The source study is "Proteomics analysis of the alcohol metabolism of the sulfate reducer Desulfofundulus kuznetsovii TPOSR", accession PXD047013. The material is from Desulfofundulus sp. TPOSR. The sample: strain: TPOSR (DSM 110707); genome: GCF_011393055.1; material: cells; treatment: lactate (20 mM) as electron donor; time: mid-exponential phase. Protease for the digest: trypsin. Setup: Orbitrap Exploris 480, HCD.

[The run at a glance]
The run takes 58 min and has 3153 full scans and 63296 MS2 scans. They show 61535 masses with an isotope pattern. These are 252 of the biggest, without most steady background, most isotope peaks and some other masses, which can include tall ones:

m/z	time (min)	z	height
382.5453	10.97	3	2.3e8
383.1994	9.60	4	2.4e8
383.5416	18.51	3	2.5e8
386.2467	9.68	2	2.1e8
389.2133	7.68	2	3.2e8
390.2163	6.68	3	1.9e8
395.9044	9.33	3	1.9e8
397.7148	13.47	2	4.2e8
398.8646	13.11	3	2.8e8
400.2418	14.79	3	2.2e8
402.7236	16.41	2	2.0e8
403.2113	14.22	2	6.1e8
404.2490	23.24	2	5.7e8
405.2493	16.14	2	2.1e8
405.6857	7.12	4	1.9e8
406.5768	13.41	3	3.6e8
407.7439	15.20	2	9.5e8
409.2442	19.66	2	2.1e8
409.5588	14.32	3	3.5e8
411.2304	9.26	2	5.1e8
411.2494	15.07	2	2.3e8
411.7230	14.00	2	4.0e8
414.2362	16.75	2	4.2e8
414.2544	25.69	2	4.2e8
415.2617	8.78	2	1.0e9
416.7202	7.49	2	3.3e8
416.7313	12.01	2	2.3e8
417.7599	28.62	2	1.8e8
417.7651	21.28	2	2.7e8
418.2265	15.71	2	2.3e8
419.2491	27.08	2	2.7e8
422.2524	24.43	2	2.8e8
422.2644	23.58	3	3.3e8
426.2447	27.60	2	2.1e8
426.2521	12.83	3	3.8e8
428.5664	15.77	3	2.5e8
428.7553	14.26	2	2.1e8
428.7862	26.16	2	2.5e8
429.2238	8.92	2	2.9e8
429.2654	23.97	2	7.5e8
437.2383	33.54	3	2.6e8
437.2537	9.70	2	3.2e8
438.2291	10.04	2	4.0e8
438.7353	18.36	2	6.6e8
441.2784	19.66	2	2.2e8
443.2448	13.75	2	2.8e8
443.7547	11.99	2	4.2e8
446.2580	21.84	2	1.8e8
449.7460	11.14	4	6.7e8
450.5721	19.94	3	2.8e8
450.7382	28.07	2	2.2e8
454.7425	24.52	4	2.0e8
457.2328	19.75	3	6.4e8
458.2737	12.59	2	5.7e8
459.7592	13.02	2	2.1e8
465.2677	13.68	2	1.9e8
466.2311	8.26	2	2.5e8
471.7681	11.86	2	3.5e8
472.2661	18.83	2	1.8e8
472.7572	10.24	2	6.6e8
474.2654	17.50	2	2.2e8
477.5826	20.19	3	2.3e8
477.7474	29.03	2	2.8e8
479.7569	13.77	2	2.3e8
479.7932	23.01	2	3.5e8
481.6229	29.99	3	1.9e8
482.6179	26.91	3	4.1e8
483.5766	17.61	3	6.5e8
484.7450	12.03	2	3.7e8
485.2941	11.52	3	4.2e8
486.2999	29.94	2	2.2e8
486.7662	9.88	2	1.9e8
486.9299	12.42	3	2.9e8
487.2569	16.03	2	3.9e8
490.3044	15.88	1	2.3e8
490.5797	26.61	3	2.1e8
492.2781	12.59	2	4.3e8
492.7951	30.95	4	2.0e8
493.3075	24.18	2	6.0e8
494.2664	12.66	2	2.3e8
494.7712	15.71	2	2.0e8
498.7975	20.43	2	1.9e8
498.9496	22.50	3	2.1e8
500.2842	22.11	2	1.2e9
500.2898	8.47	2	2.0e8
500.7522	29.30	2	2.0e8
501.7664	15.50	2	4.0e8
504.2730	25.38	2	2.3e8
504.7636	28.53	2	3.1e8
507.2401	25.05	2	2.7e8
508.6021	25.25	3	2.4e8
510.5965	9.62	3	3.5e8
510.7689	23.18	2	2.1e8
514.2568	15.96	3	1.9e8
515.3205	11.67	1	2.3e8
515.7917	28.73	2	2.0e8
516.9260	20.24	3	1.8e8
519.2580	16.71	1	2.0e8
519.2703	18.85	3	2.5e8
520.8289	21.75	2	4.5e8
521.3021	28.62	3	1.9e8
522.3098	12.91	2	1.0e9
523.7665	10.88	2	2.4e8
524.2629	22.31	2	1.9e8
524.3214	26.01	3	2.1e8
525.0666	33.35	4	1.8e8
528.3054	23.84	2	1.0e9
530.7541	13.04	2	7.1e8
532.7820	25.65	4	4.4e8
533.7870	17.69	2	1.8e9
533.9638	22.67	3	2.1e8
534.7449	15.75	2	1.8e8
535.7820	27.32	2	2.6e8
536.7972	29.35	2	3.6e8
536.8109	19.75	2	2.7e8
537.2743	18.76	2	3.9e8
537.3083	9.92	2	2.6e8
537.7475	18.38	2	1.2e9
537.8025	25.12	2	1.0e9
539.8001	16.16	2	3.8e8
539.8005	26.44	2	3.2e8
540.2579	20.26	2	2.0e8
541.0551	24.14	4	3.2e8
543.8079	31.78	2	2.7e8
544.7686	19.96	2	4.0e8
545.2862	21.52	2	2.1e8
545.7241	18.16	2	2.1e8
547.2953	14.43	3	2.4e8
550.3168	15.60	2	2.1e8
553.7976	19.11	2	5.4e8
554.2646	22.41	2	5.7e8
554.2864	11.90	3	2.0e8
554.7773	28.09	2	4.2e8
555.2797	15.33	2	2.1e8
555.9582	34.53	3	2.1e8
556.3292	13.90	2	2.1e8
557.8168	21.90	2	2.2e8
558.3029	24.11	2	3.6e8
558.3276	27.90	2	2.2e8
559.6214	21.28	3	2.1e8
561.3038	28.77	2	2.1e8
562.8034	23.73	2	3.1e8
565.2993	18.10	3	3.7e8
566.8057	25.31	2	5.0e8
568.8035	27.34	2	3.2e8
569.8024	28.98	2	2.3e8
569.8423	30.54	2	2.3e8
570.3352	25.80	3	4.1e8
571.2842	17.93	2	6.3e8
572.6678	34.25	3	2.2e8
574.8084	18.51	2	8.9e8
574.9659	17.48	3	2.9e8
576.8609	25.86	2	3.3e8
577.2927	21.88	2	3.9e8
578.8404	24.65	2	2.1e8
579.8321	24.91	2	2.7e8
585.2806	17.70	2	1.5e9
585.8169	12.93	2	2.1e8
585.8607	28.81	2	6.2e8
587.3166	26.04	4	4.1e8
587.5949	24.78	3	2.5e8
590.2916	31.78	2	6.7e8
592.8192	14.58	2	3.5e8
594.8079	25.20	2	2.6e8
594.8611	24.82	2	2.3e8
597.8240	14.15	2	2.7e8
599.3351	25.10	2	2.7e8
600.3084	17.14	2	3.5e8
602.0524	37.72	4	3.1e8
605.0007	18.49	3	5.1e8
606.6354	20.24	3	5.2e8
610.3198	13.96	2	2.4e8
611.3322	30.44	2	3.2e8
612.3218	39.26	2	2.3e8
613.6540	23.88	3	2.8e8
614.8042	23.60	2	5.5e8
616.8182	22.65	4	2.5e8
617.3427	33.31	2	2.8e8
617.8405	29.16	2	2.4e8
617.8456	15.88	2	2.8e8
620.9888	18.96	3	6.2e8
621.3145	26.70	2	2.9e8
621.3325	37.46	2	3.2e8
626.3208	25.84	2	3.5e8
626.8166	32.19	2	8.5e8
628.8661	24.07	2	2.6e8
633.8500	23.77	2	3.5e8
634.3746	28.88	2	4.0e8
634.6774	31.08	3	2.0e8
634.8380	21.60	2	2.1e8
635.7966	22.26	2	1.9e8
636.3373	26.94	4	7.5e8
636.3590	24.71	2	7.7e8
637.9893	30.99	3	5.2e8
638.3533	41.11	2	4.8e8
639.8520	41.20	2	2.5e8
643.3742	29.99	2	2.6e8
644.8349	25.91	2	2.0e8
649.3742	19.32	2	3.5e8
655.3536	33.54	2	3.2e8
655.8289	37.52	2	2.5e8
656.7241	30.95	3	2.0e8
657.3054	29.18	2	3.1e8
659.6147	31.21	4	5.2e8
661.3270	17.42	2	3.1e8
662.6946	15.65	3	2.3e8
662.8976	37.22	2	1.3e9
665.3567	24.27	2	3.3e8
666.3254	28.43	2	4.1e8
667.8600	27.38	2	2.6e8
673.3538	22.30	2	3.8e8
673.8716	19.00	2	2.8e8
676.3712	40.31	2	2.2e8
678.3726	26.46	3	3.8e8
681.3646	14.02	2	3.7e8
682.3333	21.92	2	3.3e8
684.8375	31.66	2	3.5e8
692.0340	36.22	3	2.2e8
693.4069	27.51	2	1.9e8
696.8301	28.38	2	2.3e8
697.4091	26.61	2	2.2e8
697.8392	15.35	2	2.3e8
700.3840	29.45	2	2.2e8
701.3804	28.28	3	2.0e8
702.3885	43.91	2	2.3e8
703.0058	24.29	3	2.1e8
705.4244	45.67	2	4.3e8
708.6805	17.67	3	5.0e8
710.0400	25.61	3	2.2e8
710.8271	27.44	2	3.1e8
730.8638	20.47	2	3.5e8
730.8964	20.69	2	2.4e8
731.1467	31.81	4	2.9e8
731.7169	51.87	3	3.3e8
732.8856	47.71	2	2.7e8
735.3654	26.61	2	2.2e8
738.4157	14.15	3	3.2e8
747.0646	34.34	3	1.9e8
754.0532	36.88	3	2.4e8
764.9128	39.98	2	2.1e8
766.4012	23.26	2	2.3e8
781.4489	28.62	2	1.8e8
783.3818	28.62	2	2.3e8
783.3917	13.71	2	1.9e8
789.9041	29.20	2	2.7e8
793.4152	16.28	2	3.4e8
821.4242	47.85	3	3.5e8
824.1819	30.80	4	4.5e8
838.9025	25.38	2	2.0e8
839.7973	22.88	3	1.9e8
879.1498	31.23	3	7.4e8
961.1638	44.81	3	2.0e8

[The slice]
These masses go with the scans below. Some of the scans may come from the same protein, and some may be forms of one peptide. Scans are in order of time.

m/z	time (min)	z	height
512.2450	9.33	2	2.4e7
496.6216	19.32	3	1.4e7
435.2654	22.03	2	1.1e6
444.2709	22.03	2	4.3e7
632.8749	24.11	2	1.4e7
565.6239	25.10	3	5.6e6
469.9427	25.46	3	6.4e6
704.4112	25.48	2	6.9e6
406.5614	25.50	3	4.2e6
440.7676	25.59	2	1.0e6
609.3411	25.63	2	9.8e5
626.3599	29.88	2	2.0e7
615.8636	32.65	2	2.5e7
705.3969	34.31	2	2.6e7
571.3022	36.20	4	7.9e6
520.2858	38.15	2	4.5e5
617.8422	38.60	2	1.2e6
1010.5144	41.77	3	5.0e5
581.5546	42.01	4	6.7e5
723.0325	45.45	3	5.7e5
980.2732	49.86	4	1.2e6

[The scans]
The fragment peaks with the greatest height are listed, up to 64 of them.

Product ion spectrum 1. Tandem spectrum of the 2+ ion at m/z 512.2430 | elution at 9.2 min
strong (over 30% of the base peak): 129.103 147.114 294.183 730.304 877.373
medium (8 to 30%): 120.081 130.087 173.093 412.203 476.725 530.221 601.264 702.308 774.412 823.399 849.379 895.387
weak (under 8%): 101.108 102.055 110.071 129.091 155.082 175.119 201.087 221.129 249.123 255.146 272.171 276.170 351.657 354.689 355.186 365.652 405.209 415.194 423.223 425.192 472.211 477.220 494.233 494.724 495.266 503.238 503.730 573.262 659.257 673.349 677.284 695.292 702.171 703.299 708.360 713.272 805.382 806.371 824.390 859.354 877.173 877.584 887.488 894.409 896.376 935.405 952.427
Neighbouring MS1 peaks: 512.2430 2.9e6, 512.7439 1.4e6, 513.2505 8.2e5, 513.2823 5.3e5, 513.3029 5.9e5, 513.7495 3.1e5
Fragment matches: 147.114 y1, 294.183 y2, 423.223 y3, 354.689 y5++, 823.399 y6, 412.203 y6++, 476.725 y7++, 201.087 b2, 601.264 b5, 730.304 b6, 365.652 b6++, 877.373 b7, 129.103 y1-H2O, 130.087 y1-NH3, 276.170 y2-H2O, 805.382 y6-H2O, 806.371 y6-NH3, 713.272 b6-NH3, 859.354 b7-H2O, 173.093 a2, 573.262 a5, 702.308 a6, 849.379 a7, 503.238 p-H2O++, 503.730 p-NH3++, 415.194 internal-REE, 530.221 internal-EDRE, 101.108 Imm-K, 102.055 Imm-E, 120.081 Imm-F
Assignment: AEDREEFK
Certainty: confident

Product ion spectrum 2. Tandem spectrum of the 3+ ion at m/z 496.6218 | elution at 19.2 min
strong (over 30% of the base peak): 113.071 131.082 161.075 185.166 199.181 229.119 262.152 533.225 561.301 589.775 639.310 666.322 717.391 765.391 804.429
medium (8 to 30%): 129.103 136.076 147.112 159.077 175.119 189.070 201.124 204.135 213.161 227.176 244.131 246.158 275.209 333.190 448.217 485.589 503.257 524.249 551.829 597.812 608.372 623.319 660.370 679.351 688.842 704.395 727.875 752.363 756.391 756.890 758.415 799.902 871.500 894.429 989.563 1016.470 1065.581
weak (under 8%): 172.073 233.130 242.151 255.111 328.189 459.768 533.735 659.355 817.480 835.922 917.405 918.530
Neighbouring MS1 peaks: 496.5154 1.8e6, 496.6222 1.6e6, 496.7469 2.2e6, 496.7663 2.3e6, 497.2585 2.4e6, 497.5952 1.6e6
Fragment matches: 147.112 y1, 275.209 y2, 704.395 y6, 817.480 y7, 918.530 y8, 459.768 y8++, 989.563 y9, 551.829 y10++, 608.372 y11++, 172.073 b2, 129.103 y1-H2O, 255.111 b3-H2O
Assignment: NGTILATIADKDKK
Certainty: probable

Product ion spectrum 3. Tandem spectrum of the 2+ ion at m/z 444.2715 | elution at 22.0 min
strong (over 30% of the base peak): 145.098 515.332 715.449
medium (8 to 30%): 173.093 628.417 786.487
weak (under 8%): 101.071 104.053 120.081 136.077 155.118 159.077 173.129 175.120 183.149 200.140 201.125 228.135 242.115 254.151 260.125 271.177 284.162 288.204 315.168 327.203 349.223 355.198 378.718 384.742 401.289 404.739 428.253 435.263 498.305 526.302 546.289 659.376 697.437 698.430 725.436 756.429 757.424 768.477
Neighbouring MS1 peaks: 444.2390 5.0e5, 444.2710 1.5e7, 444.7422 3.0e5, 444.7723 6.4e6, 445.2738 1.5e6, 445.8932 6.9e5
Fragment matches: 175.120 y1, 288.204 y2, 401.289 y3, 515.332 y4, 628.417 y5, 715.449 y6, 786.487 y7, 173.093 b2, 260.125 b3, 271.177 y2-NH3, 498.305 y4-NH3, 697.437 y6-H2O, 349.223 y6-H2O++, 768.477 y7-H2O, 384.742 y7-H2O++, 242.115 b3-H2O, 355.198 b4-H2O, 145.098 a2, 435.263 p-H2O++, 159.077 internal-AS, 173.129 internal-SL-CO, 200.140 internal-LN-CO, 201.125 internal-SL, 228.135 internal-LN, 315.168 internal-SLN, 428.253 internal-SLNI
Assignment: TASLNIIR
Certainty: confident

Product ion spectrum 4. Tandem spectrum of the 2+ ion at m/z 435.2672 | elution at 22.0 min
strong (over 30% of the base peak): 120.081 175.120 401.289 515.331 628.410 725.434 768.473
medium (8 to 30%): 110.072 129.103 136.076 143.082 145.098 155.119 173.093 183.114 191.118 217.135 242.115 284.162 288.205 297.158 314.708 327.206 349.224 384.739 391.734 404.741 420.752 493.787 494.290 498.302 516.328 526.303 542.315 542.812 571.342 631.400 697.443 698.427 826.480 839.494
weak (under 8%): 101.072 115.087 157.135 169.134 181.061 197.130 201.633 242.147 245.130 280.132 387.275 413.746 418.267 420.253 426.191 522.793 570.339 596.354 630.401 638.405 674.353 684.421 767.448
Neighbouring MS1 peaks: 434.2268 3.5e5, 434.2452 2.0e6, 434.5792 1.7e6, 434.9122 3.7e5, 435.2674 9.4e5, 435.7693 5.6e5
Against scan 3, the neutral mass is about 18.01 Da lighter. Shared peaks include that scan's b2, y1, y2, y3, y4 and y5. Shifted by that mass: that scan's b3 to 242.115, y6 to 697.443, y7 to 768.473.
Fragment matches: 175.120 y1, 288.205 y2, 401.289 y3, 515.331 y4, 628.410 y5, 314.708 y5++, 697.443 y6, 349.224 y6++, 768.473 y7, 384.739 y7++, 173.093 b2, 242.115 b3, 498.302 y4-NH3, 145.098 a2, 155.119 internal-S[-18.0106]L-CO, 183.114 internal-S[-18.0106]L, 297.158 internal-S[-18.0106]LN
Assignment: TAS[-18.0106]LNIIR
Certainty: probable

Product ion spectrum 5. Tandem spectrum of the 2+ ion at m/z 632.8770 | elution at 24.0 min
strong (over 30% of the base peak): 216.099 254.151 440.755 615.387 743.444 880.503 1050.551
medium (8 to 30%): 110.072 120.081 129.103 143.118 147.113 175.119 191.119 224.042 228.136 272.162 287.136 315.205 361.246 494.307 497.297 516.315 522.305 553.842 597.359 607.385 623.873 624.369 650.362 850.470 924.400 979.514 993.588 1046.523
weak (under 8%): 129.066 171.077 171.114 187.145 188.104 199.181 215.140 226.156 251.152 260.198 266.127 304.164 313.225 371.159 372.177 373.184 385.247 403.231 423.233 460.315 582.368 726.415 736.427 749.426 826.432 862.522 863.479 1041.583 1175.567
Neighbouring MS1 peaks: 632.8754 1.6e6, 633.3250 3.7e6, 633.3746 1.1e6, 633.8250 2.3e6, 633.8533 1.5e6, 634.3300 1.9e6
Fragment matches: 175.119 y1, 304.164 y2, 403.231 y3, 516.315 y4, 615.387 y5, 743.444 y6, 880.503 y7, 440.755 y7++, 993.588 y8, 497.297 y8++, 553.842 y9++, 597.359 y10++, 272.162 b3, 385.247 b4, 522.305 b5, 650.362 b6, 749.426 b7, 862.522 b8, 287.136 y2-NH3, 726.415 y6-NH3, 863.479 y7-NH3, 254.151 b3-H2O, 494.307 a5, 623.873 p-H2O++, 624.369 p-NH3++, 228.136 internal-QV, 251.152 internal-IH, 266.127 internal-HQ, 110.072 Imm-H
Assignment: ASIIHQVLVER
Certainty: confident

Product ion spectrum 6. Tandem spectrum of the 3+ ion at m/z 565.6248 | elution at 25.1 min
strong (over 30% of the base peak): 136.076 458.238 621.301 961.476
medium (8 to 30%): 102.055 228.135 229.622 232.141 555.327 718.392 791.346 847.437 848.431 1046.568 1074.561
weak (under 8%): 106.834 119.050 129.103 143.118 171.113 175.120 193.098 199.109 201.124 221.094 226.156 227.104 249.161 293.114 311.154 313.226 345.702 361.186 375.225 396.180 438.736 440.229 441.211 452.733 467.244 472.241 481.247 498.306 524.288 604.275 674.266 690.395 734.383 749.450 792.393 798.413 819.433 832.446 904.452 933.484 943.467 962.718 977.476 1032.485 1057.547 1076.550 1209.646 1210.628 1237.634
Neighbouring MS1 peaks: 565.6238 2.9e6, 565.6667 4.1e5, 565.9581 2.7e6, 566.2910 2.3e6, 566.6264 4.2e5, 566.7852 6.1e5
Fragment matches: 175.120 y1, 232.141 y2, 361.186 y3, 458.238 y4, 229.622 y4++, 621.301 y5, 311.154 y5++, 734.383 y6, 848.431 y8, 904.452 b8, 961.476 b9, 1074.561 b10, 1237.634 b11, 440.229 y4-H2O, 441.211 y4-NH3, 604.275 y5-NH3, 943.467 b9-H2O, 171.113 internal-LG, 193.098 internal-GY-CO, 199.109 internal-PE-CO, 221.094 internal-GY, 227.104 internal-PE, 228.135 internal-GGL, 102.055 Imm-E, 136.076 Imm-Y, 143.118 Imm-K(ac)
Assignment: LK[+42.0106]DLGYDGGLYPEGR
Certainty: possible
Also possible: [+42.0106]-LKDLGYDGGLYPEGR (unlikely)
Same sequence; the site is what is uncertain.

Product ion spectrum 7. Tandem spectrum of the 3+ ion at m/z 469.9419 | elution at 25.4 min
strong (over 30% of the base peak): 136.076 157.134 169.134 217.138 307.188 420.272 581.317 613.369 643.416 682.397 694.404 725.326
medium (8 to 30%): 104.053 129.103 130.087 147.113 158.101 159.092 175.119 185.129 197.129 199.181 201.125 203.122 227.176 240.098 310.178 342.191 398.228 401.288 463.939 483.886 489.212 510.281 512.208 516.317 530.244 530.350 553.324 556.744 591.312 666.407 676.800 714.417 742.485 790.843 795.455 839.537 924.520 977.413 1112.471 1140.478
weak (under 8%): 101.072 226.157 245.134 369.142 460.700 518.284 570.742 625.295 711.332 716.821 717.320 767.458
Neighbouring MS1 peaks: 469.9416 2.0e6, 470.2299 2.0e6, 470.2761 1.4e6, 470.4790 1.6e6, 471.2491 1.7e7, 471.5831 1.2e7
Fragment matches: 175.119 y1, 401.288 y3, 516.317 y4, 613.369 y5, 307.188 y5++, 714.417 y6, 342.191 b3, 510.281 b5, 581.317 b6, 694.404 b7, 795.455 b8, 398.228 b8++, 553.324 y11-H2O++, 666.407 a7, 767.458 a8, 463.939 p-H2O+++, 101.072 Imm-Q
Assignment: RQGPAALTPDLLR
Certainty: confident

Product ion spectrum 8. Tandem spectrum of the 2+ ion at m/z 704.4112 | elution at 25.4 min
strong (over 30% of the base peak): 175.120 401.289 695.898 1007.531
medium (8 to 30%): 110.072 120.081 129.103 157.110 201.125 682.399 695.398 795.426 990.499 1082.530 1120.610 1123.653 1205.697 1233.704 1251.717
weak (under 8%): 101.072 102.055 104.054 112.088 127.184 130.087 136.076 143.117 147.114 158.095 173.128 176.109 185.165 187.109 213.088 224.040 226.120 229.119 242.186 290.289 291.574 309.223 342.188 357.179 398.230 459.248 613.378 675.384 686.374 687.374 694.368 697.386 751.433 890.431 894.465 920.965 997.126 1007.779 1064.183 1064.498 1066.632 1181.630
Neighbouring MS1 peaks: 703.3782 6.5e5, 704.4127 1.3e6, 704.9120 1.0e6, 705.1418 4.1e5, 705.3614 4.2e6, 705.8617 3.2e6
The same neutral mass as scan 7, at another charge and at about the same time. Recurring here: that scan's b3, b8++, y1, y3 and y5.
Fragment matches: 175.120 y1, 401.289 y3, 613.378 y5, 1066.632 y10, 1123.653 y11, 1251.717 y12, 342.188 b3, 398.230 b8++, 1007.531 b10, 1120.610 b11, 1233.704 b12, 157.110 y1-H2O, 158.095 y1-NH3, 697.386 y6-NH3, 990.499 b10-NH3, 695.398 p-H2O++, 695.898 p-NH3++, 201.125 internal-DL-CO, 213.088 internal-PD, 226.120 internal-GPA, 229.119 internal-DL, 101.072 Imm-Q, 112.088 Imm-R-NH3
Assignment: RQGPAALTPDLLR
Certainty: confident

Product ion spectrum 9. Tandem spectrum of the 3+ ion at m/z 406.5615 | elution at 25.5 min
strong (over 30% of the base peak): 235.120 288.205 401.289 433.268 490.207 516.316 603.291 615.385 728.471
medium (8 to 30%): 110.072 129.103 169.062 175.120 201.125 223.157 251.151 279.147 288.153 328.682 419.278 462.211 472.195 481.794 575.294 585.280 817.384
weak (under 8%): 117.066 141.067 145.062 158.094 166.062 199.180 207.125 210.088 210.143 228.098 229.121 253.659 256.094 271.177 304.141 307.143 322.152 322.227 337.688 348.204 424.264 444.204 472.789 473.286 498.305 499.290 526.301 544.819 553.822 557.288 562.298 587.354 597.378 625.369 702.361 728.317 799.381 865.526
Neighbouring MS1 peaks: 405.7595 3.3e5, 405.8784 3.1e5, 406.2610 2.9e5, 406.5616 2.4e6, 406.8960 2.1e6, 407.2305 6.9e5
Fragment matches: 175.120 y1, 288.205 y2, 401.289 y3, 516.316 y4, 615.385 y5, 728.471 y6, 865.526 y7, 433.268 y7++, 481.794 y8++, 553.822 y10++, 169.062 b2, 256.094 b3, 490.207 b5, 603.291 b6, 702.361 b7, 817.384 b8, 158.094 y1-NH3, 271.177 y2-NH3, 498.305 y4-H2O, 499.290 y4-NH3, 597.378 y5-H2O, 424.264 y7-H2O++, 472.789 y8-H2O++, 473.286 y8-NH3++, 544.819 y10-H2O++, 472.195 b5-H2O, 585.280 b6-H2O, 799.381 b8-H2O, 141.067 a2, 228.098 a3, 462.211 a5, 575.294 a6, 117.066 internal-GS-CO, 145.062 internal-GS, 201.125 internal-DL-CO, 207.125 internal-PH-CO, 223.157 internal-HI-CO, 229.121 internal-DL, 235.120 internal-PH, 251.151 internal-HI, 304.141 internal-SPH-H2O, 322.152 internal-SPH, 348.204 internal-PHI, 562.298 internal-PHIVD, 110.072 Imm-H
Assignment: [-18.0106]-EGSPHIVDLIR
Certainty: probable

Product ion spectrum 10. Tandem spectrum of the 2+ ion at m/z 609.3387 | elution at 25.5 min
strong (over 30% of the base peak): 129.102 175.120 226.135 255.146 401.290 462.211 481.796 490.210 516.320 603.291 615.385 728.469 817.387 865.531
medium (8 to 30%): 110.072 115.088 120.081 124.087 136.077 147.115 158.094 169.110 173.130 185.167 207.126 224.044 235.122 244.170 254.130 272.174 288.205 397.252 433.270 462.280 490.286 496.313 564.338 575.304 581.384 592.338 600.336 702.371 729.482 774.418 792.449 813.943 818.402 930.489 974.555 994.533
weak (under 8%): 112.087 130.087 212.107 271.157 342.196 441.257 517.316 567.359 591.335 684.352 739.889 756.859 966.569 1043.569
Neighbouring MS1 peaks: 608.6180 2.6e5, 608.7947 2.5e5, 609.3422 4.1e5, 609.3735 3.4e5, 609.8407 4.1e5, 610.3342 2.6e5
The same neutral mass as scan 9, in a different charge state and at about the same time. The peaks in common include scan 9's y2, y3, y4, y5, y6, y7, y7++ and y8++.
Fragment matches: 175.120 y1, 288.205 y2, 401.290 y3, 516.320 y4, 615.385 y5, 728.469 y6, 865.531 y7, 433.270 y7++, 481.796 y8++, 490.210 b5, 603.291 b6, 702.371 b7, 817.387 b8, 1043.569 b10, 158.094 y1-NH3, 684.352 b7-H2O, 462.211 a5, 600.336 p-H2O++, 207.126 internal-PH-CO, 235.122 internal-PH, 110.072 Imm-H, 112.087 Imm-R-NH3
Assignment: [-18.0106]-EGSPHIVDLIR
Certainty: likely

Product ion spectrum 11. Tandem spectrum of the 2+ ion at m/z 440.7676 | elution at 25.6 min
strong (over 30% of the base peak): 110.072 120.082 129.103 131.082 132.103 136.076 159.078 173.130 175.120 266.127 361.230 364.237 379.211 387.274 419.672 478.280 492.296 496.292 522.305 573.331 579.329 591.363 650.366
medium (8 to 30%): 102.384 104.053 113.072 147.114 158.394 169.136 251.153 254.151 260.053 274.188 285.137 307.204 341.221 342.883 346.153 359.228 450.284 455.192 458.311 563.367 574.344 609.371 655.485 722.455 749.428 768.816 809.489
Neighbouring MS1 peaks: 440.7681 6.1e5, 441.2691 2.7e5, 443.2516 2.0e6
Relative to scan 5, this peptide measures about 384.22 Da lighter. Recurring here: that scan's b5, b6 and b7. Moved by the same mass: that scan's y6 to 359.228 (y3 here), y7 to 496.292 (y4 here), y8 to 609.371 (y5 here).
Fragment matches: 132.103 y1, 359.228 y3, 496.292 y4, 609.371 y5, 722.455 y6, 809.489 y7, 159.078 b2, 522.305 b5, 650.366 b6, 749.428 b7, 341.221 y3-H2O, 478.280 y4-H2O, 254.151 b3-H2O, 131.082 a2, 364.237 internal-IIH, 379.211 internal-IHQ, 492.296 internal-IIHQ, 110.072 Imm-H
Assignment: ASIIHQVL
Certainty: confident

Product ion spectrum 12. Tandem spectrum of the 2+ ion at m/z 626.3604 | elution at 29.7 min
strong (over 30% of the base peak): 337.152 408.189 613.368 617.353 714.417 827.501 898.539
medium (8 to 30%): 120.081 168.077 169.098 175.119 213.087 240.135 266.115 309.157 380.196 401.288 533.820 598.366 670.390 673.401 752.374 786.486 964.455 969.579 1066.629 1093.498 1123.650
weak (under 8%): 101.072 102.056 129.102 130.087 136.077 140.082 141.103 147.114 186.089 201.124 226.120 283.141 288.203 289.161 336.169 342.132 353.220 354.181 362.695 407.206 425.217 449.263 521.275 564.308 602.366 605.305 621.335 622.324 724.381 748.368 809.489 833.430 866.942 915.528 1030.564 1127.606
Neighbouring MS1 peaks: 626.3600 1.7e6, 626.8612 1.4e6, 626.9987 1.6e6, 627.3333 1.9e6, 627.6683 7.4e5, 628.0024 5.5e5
Compared with scan 7, this peptide measures about 156.10 Da lighter. The peaks in common include scan 7's y1, y3, y5 and y6. Shifted by that mass: that scan's b3 to 186.089 (b2 here), b5 to 354.181 (b4 here), b6 to 425.217 (b5 here).
Fragment matches: 175.119 y1, 288.203 y2, 401.288 y3, 613.368 y5, 714.417 y6, 827.501 y7, 898.539 y8, 969.579 y9, 1066.629 y10, 533.820 y10++, 1123.650 y11, 186.089 b2, 283.141 b3, 354.181 b4, 425.217 b5, 809.489 y7-H2O, 168.077 b2-H2O, 266.115 b3-NH3, 336.169 b4-H2O, 337.152 b4-NH3, 407.206 b5-H2O, 408.189 b5-NH3, 521.275 b6-NH3, 621.335 b7-H2O, 622.324 b7-NH3, 101.072 a1, 617.353 p-H2O++, 141.103 internal-PA-CO, 169.098 internal-PA, 213.087 internal-PD, 226.120 internal-GPA, 240.135 internal-PAA, 353.220 internal-PAAL
Assignment: QGPAALTPDLLR
Certainty: confident
Probable second peptide in the scan: GYRDLFPDELAARVEK (3+, m/z 627.00): 147.114 y1, 602.366 y5, 605.305 b5, 673.401 y6, 752.374 b6, 786.486 y7, 915.528 y8, 964.455 b8, 1093.498 b9, 1127.606 y10

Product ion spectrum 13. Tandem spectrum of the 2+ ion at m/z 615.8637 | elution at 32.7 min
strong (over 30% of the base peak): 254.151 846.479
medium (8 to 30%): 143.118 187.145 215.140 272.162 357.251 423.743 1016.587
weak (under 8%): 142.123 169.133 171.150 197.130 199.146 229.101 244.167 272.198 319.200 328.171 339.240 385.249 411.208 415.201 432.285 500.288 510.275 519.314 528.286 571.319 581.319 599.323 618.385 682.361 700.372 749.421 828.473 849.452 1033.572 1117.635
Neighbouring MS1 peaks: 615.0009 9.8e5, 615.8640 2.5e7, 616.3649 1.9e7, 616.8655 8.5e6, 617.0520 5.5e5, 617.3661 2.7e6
Fragment matches: 319.200 y3, 432.285 y4, 519.314 y5, 618.385 y6, 749.421 y7, 846.479 y8, 423.743 y8++, 1016.587 y10, 1117.635 y11, 215.140 b2, 272.162 b3, 385.249 b4, 828.473 y8-H2O, 500.288 y10-NH3++, 197.130 b2-H2O, 254.151 b3-H2O, 187.145 a2, 244.167 a3, 357.251 a4, 229.101 internal-PM, 328.171 internal-PMV, 415.201 internal-PMVS, 528.286 internal-PMVSL, 599.323 internal-PMVSLA
Assignment: ITGIPMVSLATK
Certainty: confident

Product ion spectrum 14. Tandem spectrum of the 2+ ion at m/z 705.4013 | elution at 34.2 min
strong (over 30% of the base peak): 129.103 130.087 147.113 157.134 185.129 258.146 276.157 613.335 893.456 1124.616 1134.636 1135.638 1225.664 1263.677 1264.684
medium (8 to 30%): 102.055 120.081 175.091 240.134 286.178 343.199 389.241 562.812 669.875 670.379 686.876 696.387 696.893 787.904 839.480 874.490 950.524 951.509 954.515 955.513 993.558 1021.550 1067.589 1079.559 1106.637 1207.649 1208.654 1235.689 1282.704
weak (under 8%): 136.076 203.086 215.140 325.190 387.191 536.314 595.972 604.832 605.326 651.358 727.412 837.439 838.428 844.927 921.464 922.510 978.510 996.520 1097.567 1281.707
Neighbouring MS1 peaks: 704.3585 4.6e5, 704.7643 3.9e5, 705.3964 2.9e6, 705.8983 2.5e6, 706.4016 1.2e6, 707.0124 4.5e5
Fragment matches: none made
Assignment: no reliable match

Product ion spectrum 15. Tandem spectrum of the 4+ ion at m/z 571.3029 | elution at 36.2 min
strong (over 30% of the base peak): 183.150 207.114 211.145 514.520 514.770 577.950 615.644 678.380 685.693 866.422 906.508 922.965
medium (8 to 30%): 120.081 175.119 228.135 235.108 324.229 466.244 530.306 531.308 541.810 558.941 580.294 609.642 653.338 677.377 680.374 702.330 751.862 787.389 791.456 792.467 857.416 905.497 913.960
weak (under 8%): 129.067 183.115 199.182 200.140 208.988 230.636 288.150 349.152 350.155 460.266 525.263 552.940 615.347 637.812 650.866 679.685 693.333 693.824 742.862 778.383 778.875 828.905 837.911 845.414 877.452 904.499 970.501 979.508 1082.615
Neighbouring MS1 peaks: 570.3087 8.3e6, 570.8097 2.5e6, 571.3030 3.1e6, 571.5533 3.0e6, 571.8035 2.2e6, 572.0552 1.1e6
Fragment matches: 175.119 y1, 460.266 y3, 230.636 y3++, 288.150 y4++, 466.244 y7++, 580.294 y9++, 637.812 y10++, 702.330 y11++, 751.862 y12++, 787.389 y13++, 525.263 y13+++, 837.911 y14++, 558.941 y14+++, 866.422 y15++, 577.950 y15+++, 922.965 y16++, 615.644 y16+++, 129.067 b2, 693.333 y11-H2O++, 693.824 y11-NH3++, 742.862 y12-H2O++, 778.383 y13-H2O++, 778.875 y13-NH3++, 828.905 y14-H2O++, 857.416 y15-H2O++, 913.960 y16-H2O++, 183.150 internal-IP-CO, 211.145 internal-IP
Assignment: AGIPVLGTAVEDIDRAEDRER
Certainty: confident

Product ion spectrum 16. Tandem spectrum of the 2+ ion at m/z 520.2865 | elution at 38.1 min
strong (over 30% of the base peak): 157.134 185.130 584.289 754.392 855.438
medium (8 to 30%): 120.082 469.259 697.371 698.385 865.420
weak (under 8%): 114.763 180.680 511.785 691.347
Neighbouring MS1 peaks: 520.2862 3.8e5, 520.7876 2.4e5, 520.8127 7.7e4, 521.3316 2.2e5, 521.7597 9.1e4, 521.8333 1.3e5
Fragment matches: 469.259 y3, 584.289 y4, 697.371 y5, 754.392 y6, 855.438 y7, 185.130 b2, 157.134 a2, 120.082 Imm-F
Assignment: ALTGIDRFF
Certainty: confident

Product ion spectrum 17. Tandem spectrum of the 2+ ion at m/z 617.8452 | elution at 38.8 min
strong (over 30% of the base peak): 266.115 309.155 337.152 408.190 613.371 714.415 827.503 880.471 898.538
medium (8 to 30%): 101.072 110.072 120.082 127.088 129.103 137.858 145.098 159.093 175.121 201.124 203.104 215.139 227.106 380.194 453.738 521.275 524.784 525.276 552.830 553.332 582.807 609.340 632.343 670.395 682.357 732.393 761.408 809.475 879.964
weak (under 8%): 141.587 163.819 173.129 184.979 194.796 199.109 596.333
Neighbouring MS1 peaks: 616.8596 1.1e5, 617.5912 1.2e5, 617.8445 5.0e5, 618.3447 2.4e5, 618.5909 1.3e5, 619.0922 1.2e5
Relative to scan 12, this peptide measures about 17.03 Da lighter. Shared peaks include scan 12's y1, y5, y6, y7 and y8. Moved by the same mass: scan 12's b3 to 266.115, b4 to 337.152, b5 to 408.190.
Fragment matches: 175.121 y1, 613.371 y5, 714.415 y6, 827.503 y7, 898.538 y8, 266.115 b3, 337.152 b4, 408.190 b5, 521.275 b6, 309.155 a4, 380.194 a5, 199.109 internal-TP, 215.139 internal-LT, 101.072 Imm-Q
Assignment: [-17.0265]-QGPAALTPDLLR
Certainty: confident

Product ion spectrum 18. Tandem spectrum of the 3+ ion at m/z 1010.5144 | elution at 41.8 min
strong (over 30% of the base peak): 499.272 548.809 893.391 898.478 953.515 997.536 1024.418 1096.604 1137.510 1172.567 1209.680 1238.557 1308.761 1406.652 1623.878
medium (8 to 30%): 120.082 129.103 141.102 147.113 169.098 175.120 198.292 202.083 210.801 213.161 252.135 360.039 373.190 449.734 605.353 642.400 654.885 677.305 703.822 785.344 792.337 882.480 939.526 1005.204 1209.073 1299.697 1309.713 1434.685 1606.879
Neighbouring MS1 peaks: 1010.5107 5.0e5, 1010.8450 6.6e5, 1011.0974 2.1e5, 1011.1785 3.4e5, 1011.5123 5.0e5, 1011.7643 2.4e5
Fragment matches: 175.120 y1, 677.305 y6, 792.337 y7, 893.391 y8, 1024.418 y9, 1137.510 y10, 1238.557 y11, 1406.652 y13, 703.822 y13++, 898.478 b8, 449.734 b8++, 997.536 b9, 499.272 b9++, 1096.604 b10, 548.809 b10++, 1209.680 b11, 605.353 b11++, 1308.761 b12, 654.885 b12++, 1623.878 b15, 1606.879 b15-NH3, 141.102 internal-PA-CO, 169.098 internal-PA, 202.083 internal-NS, 213.161 internal-VL
Assignment: ALREEGLEVVLVNSNPATIMTDANMADR
Certainty: probable

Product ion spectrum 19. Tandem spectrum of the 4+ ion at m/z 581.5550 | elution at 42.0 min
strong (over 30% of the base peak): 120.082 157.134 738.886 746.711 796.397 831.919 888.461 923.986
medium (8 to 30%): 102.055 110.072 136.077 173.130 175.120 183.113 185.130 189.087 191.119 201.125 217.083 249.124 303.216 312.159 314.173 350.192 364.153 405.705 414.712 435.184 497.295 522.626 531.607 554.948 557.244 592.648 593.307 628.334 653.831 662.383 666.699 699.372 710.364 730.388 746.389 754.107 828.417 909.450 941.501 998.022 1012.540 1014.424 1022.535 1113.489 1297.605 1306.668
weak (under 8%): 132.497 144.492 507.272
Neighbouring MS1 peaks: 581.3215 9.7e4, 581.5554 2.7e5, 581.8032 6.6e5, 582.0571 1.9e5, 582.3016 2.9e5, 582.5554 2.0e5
Fragment matches: 175.120 y1, 303.216 y2, 746.389 y6, 909.450 y7, 1022.535 y8, 1306.668 y10, 653.831 y10++, 710.364 y11++, 738.886 y12++, 796.397 y13++, 831.919 y14++, 554.948 y14+++, 888.461 y15++, 592.648 y15+++, 923.986 y16++, 201.125 b2, 183.113 b2-H2O, 312.159 b3-H2O, 173.130 a2, 157.134 internal-AI-CO, 185.130 internal-AI, 189.087 internal-SE-CO, 217.083 internal-SE, 364.153 internal-SEF, 102.055 Imm-E, 110.072 Imm-H, 120.082 Imm-F, 136.077 Imm-Y
Assignment: LSEFAIADGIFHLYGQEEKR
Certainty: probable

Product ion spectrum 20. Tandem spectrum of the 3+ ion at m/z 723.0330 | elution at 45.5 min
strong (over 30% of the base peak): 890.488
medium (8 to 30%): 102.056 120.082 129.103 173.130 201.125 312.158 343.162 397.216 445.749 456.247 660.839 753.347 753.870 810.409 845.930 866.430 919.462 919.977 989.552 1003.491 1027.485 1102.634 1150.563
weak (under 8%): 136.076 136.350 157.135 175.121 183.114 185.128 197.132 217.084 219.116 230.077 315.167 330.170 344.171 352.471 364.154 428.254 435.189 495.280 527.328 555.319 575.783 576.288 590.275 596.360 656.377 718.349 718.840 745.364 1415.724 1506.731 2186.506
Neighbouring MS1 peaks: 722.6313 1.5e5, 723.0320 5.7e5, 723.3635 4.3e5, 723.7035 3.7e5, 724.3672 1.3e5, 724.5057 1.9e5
Relative to scan 19, the neutral mass is about 156.11 Da lighter. The peaks in common include scan 19's b2. Shifted by that mass, divided by the ion's charge: scan 19's y6 to 590.275 (y5 here), y7 to 753.347 (y6 here), y8 to 866.430 (y7 here), y10 to 1150.563 (y9 here), y10++ to 575.783 (y9++ here).
Fragment matches: 590.275 y5, 753.347 y6, 866.430 y7, 1003.491 y8, 1150.563 y9, 575.783 y9++, 660.839 y11++, 718.349 y12++, 1506.731 y13, 753.870 y13++, 810.409 y14++, 845.930 y15++, 919.462 y16++, 201.125 b2, 330.170 b3, 129.103 y1-H2O, 745.364 y13-NH3++, 183.114 b2-H2O, 312.158 b3-H2O, 173.130 a2, 364.154 internal-SEF, 435.189 internal-SEFA, 102.056 Imm-E, 120.082 Imm-F, 136.076 Imm-Y, 576.288 y9++ isotope
Assignment: LSEFAIADGIFHLYGQEEK
Certainty: confident

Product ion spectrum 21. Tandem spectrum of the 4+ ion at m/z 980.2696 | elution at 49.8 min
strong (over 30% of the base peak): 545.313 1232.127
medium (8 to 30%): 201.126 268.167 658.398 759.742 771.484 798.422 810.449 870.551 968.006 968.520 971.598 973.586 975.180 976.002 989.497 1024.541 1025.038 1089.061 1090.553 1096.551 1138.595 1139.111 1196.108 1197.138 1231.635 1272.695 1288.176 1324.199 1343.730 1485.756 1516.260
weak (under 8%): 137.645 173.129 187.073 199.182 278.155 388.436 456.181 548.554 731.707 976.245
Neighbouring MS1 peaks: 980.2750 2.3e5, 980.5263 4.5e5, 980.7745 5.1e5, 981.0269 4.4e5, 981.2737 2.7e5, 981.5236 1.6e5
Fragment matches: 278.155 y2, 545.313 y5, 658.398 y6, 771.484 y7, 870.551 y8, 971.598 y9, 1272.695 y12, 1343.730 y13, 201.126 b2, 810.449 b14++, 968.006 b17++, 1024.541 b18++, 1089.061 b19++, 1138.595 b20++, 1196.108 b21++, 1231.635 b22++, 1288.176 b23++, 1516.260 b28-NH3++, 173.129 a2, 976.002 p-NH3++++, 187.073 internal-GE, 268.167 internal-IPG, 976.245 p-NH3++++ isotope, 1025.038 b18++ isotope, 1232.127 b22++ isotope
Assignment: VTPEHPVLVDKYLQGEELEVDAIADGETVLIPGIMK
Certainty: probable

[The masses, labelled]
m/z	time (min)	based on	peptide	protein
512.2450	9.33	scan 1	AEDREEFK	carB
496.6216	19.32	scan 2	NGTILATIADKDKK	carB
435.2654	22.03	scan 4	TAS[-18.0106]LNIIR	carB
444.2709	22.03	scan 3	TASLNIIR	carB
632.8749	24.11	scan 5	ASIIHQVLVER	carB
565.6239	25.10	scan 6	LK[+42.0106]DLGYDGGLYPEGR (site uncertain)	carB
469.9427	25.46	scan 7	RQGPAALTPDLLR	carB
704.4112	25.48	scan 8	RQGPAALTPDLLR	carB
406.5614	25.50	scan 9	[-18.0106]-EGSPHIVDLIR	carB
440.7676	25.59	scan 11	ASIIHQVL	carB
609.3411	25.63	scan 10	[-18.0106]-EGSPHIVDLIR (uncertain)	carB, if the peptide is right
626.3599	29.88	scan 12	QGPAALTPDLLR	carB
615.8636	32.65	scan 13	ITGIPMVSLATK	carB
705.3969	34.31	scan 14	no label	-
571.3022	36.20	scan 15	AGIPVLGTAVEDIDRAEDRER	a variant or close relative of carB
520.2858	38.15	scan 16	ALTGIDRFF	carB
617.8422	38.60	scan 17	[-17.0265]-QGPAALTPDLLR	carB
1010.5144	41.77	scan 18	ALREEGLEVVLVNSNPATIMTDANMADR	carB
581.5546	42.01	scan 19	LSEFAIADGIFHLYGQEEKR	non-specific serine/threonine protein kinase (A0A1M6EVT3)
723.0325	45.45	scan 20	LSEFAIADGIFHLYGQEEK	non-specific serine/threonine protein kinase (A0A1M6EVT3)
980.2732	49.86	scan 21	VTPEHPVLVDKYLQGEELEVDAIADGETVLIPGIMK	carB

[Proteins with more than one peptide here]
- Scans 1, 2, 3, 4, 5, 6, 7, 8, 9, 11, 12, 13, 15, 16, 17, 18 and 21: 14 peptides of Carbamoyl phosphate synthase large chain (carB, A0A1M6BTE4, Desulfofundulus thermosubterraneus) or of its close relatives. Scan 10 may belong here too.
- Scans 19 and 20: 2 peptides of non-specific serine/threonine protein kinase (SAMN02745219_01301, A0A1M6EVT3, Desulfofundulus thermosubterraneus). These scans cover residues 168-187 of its 467 residues.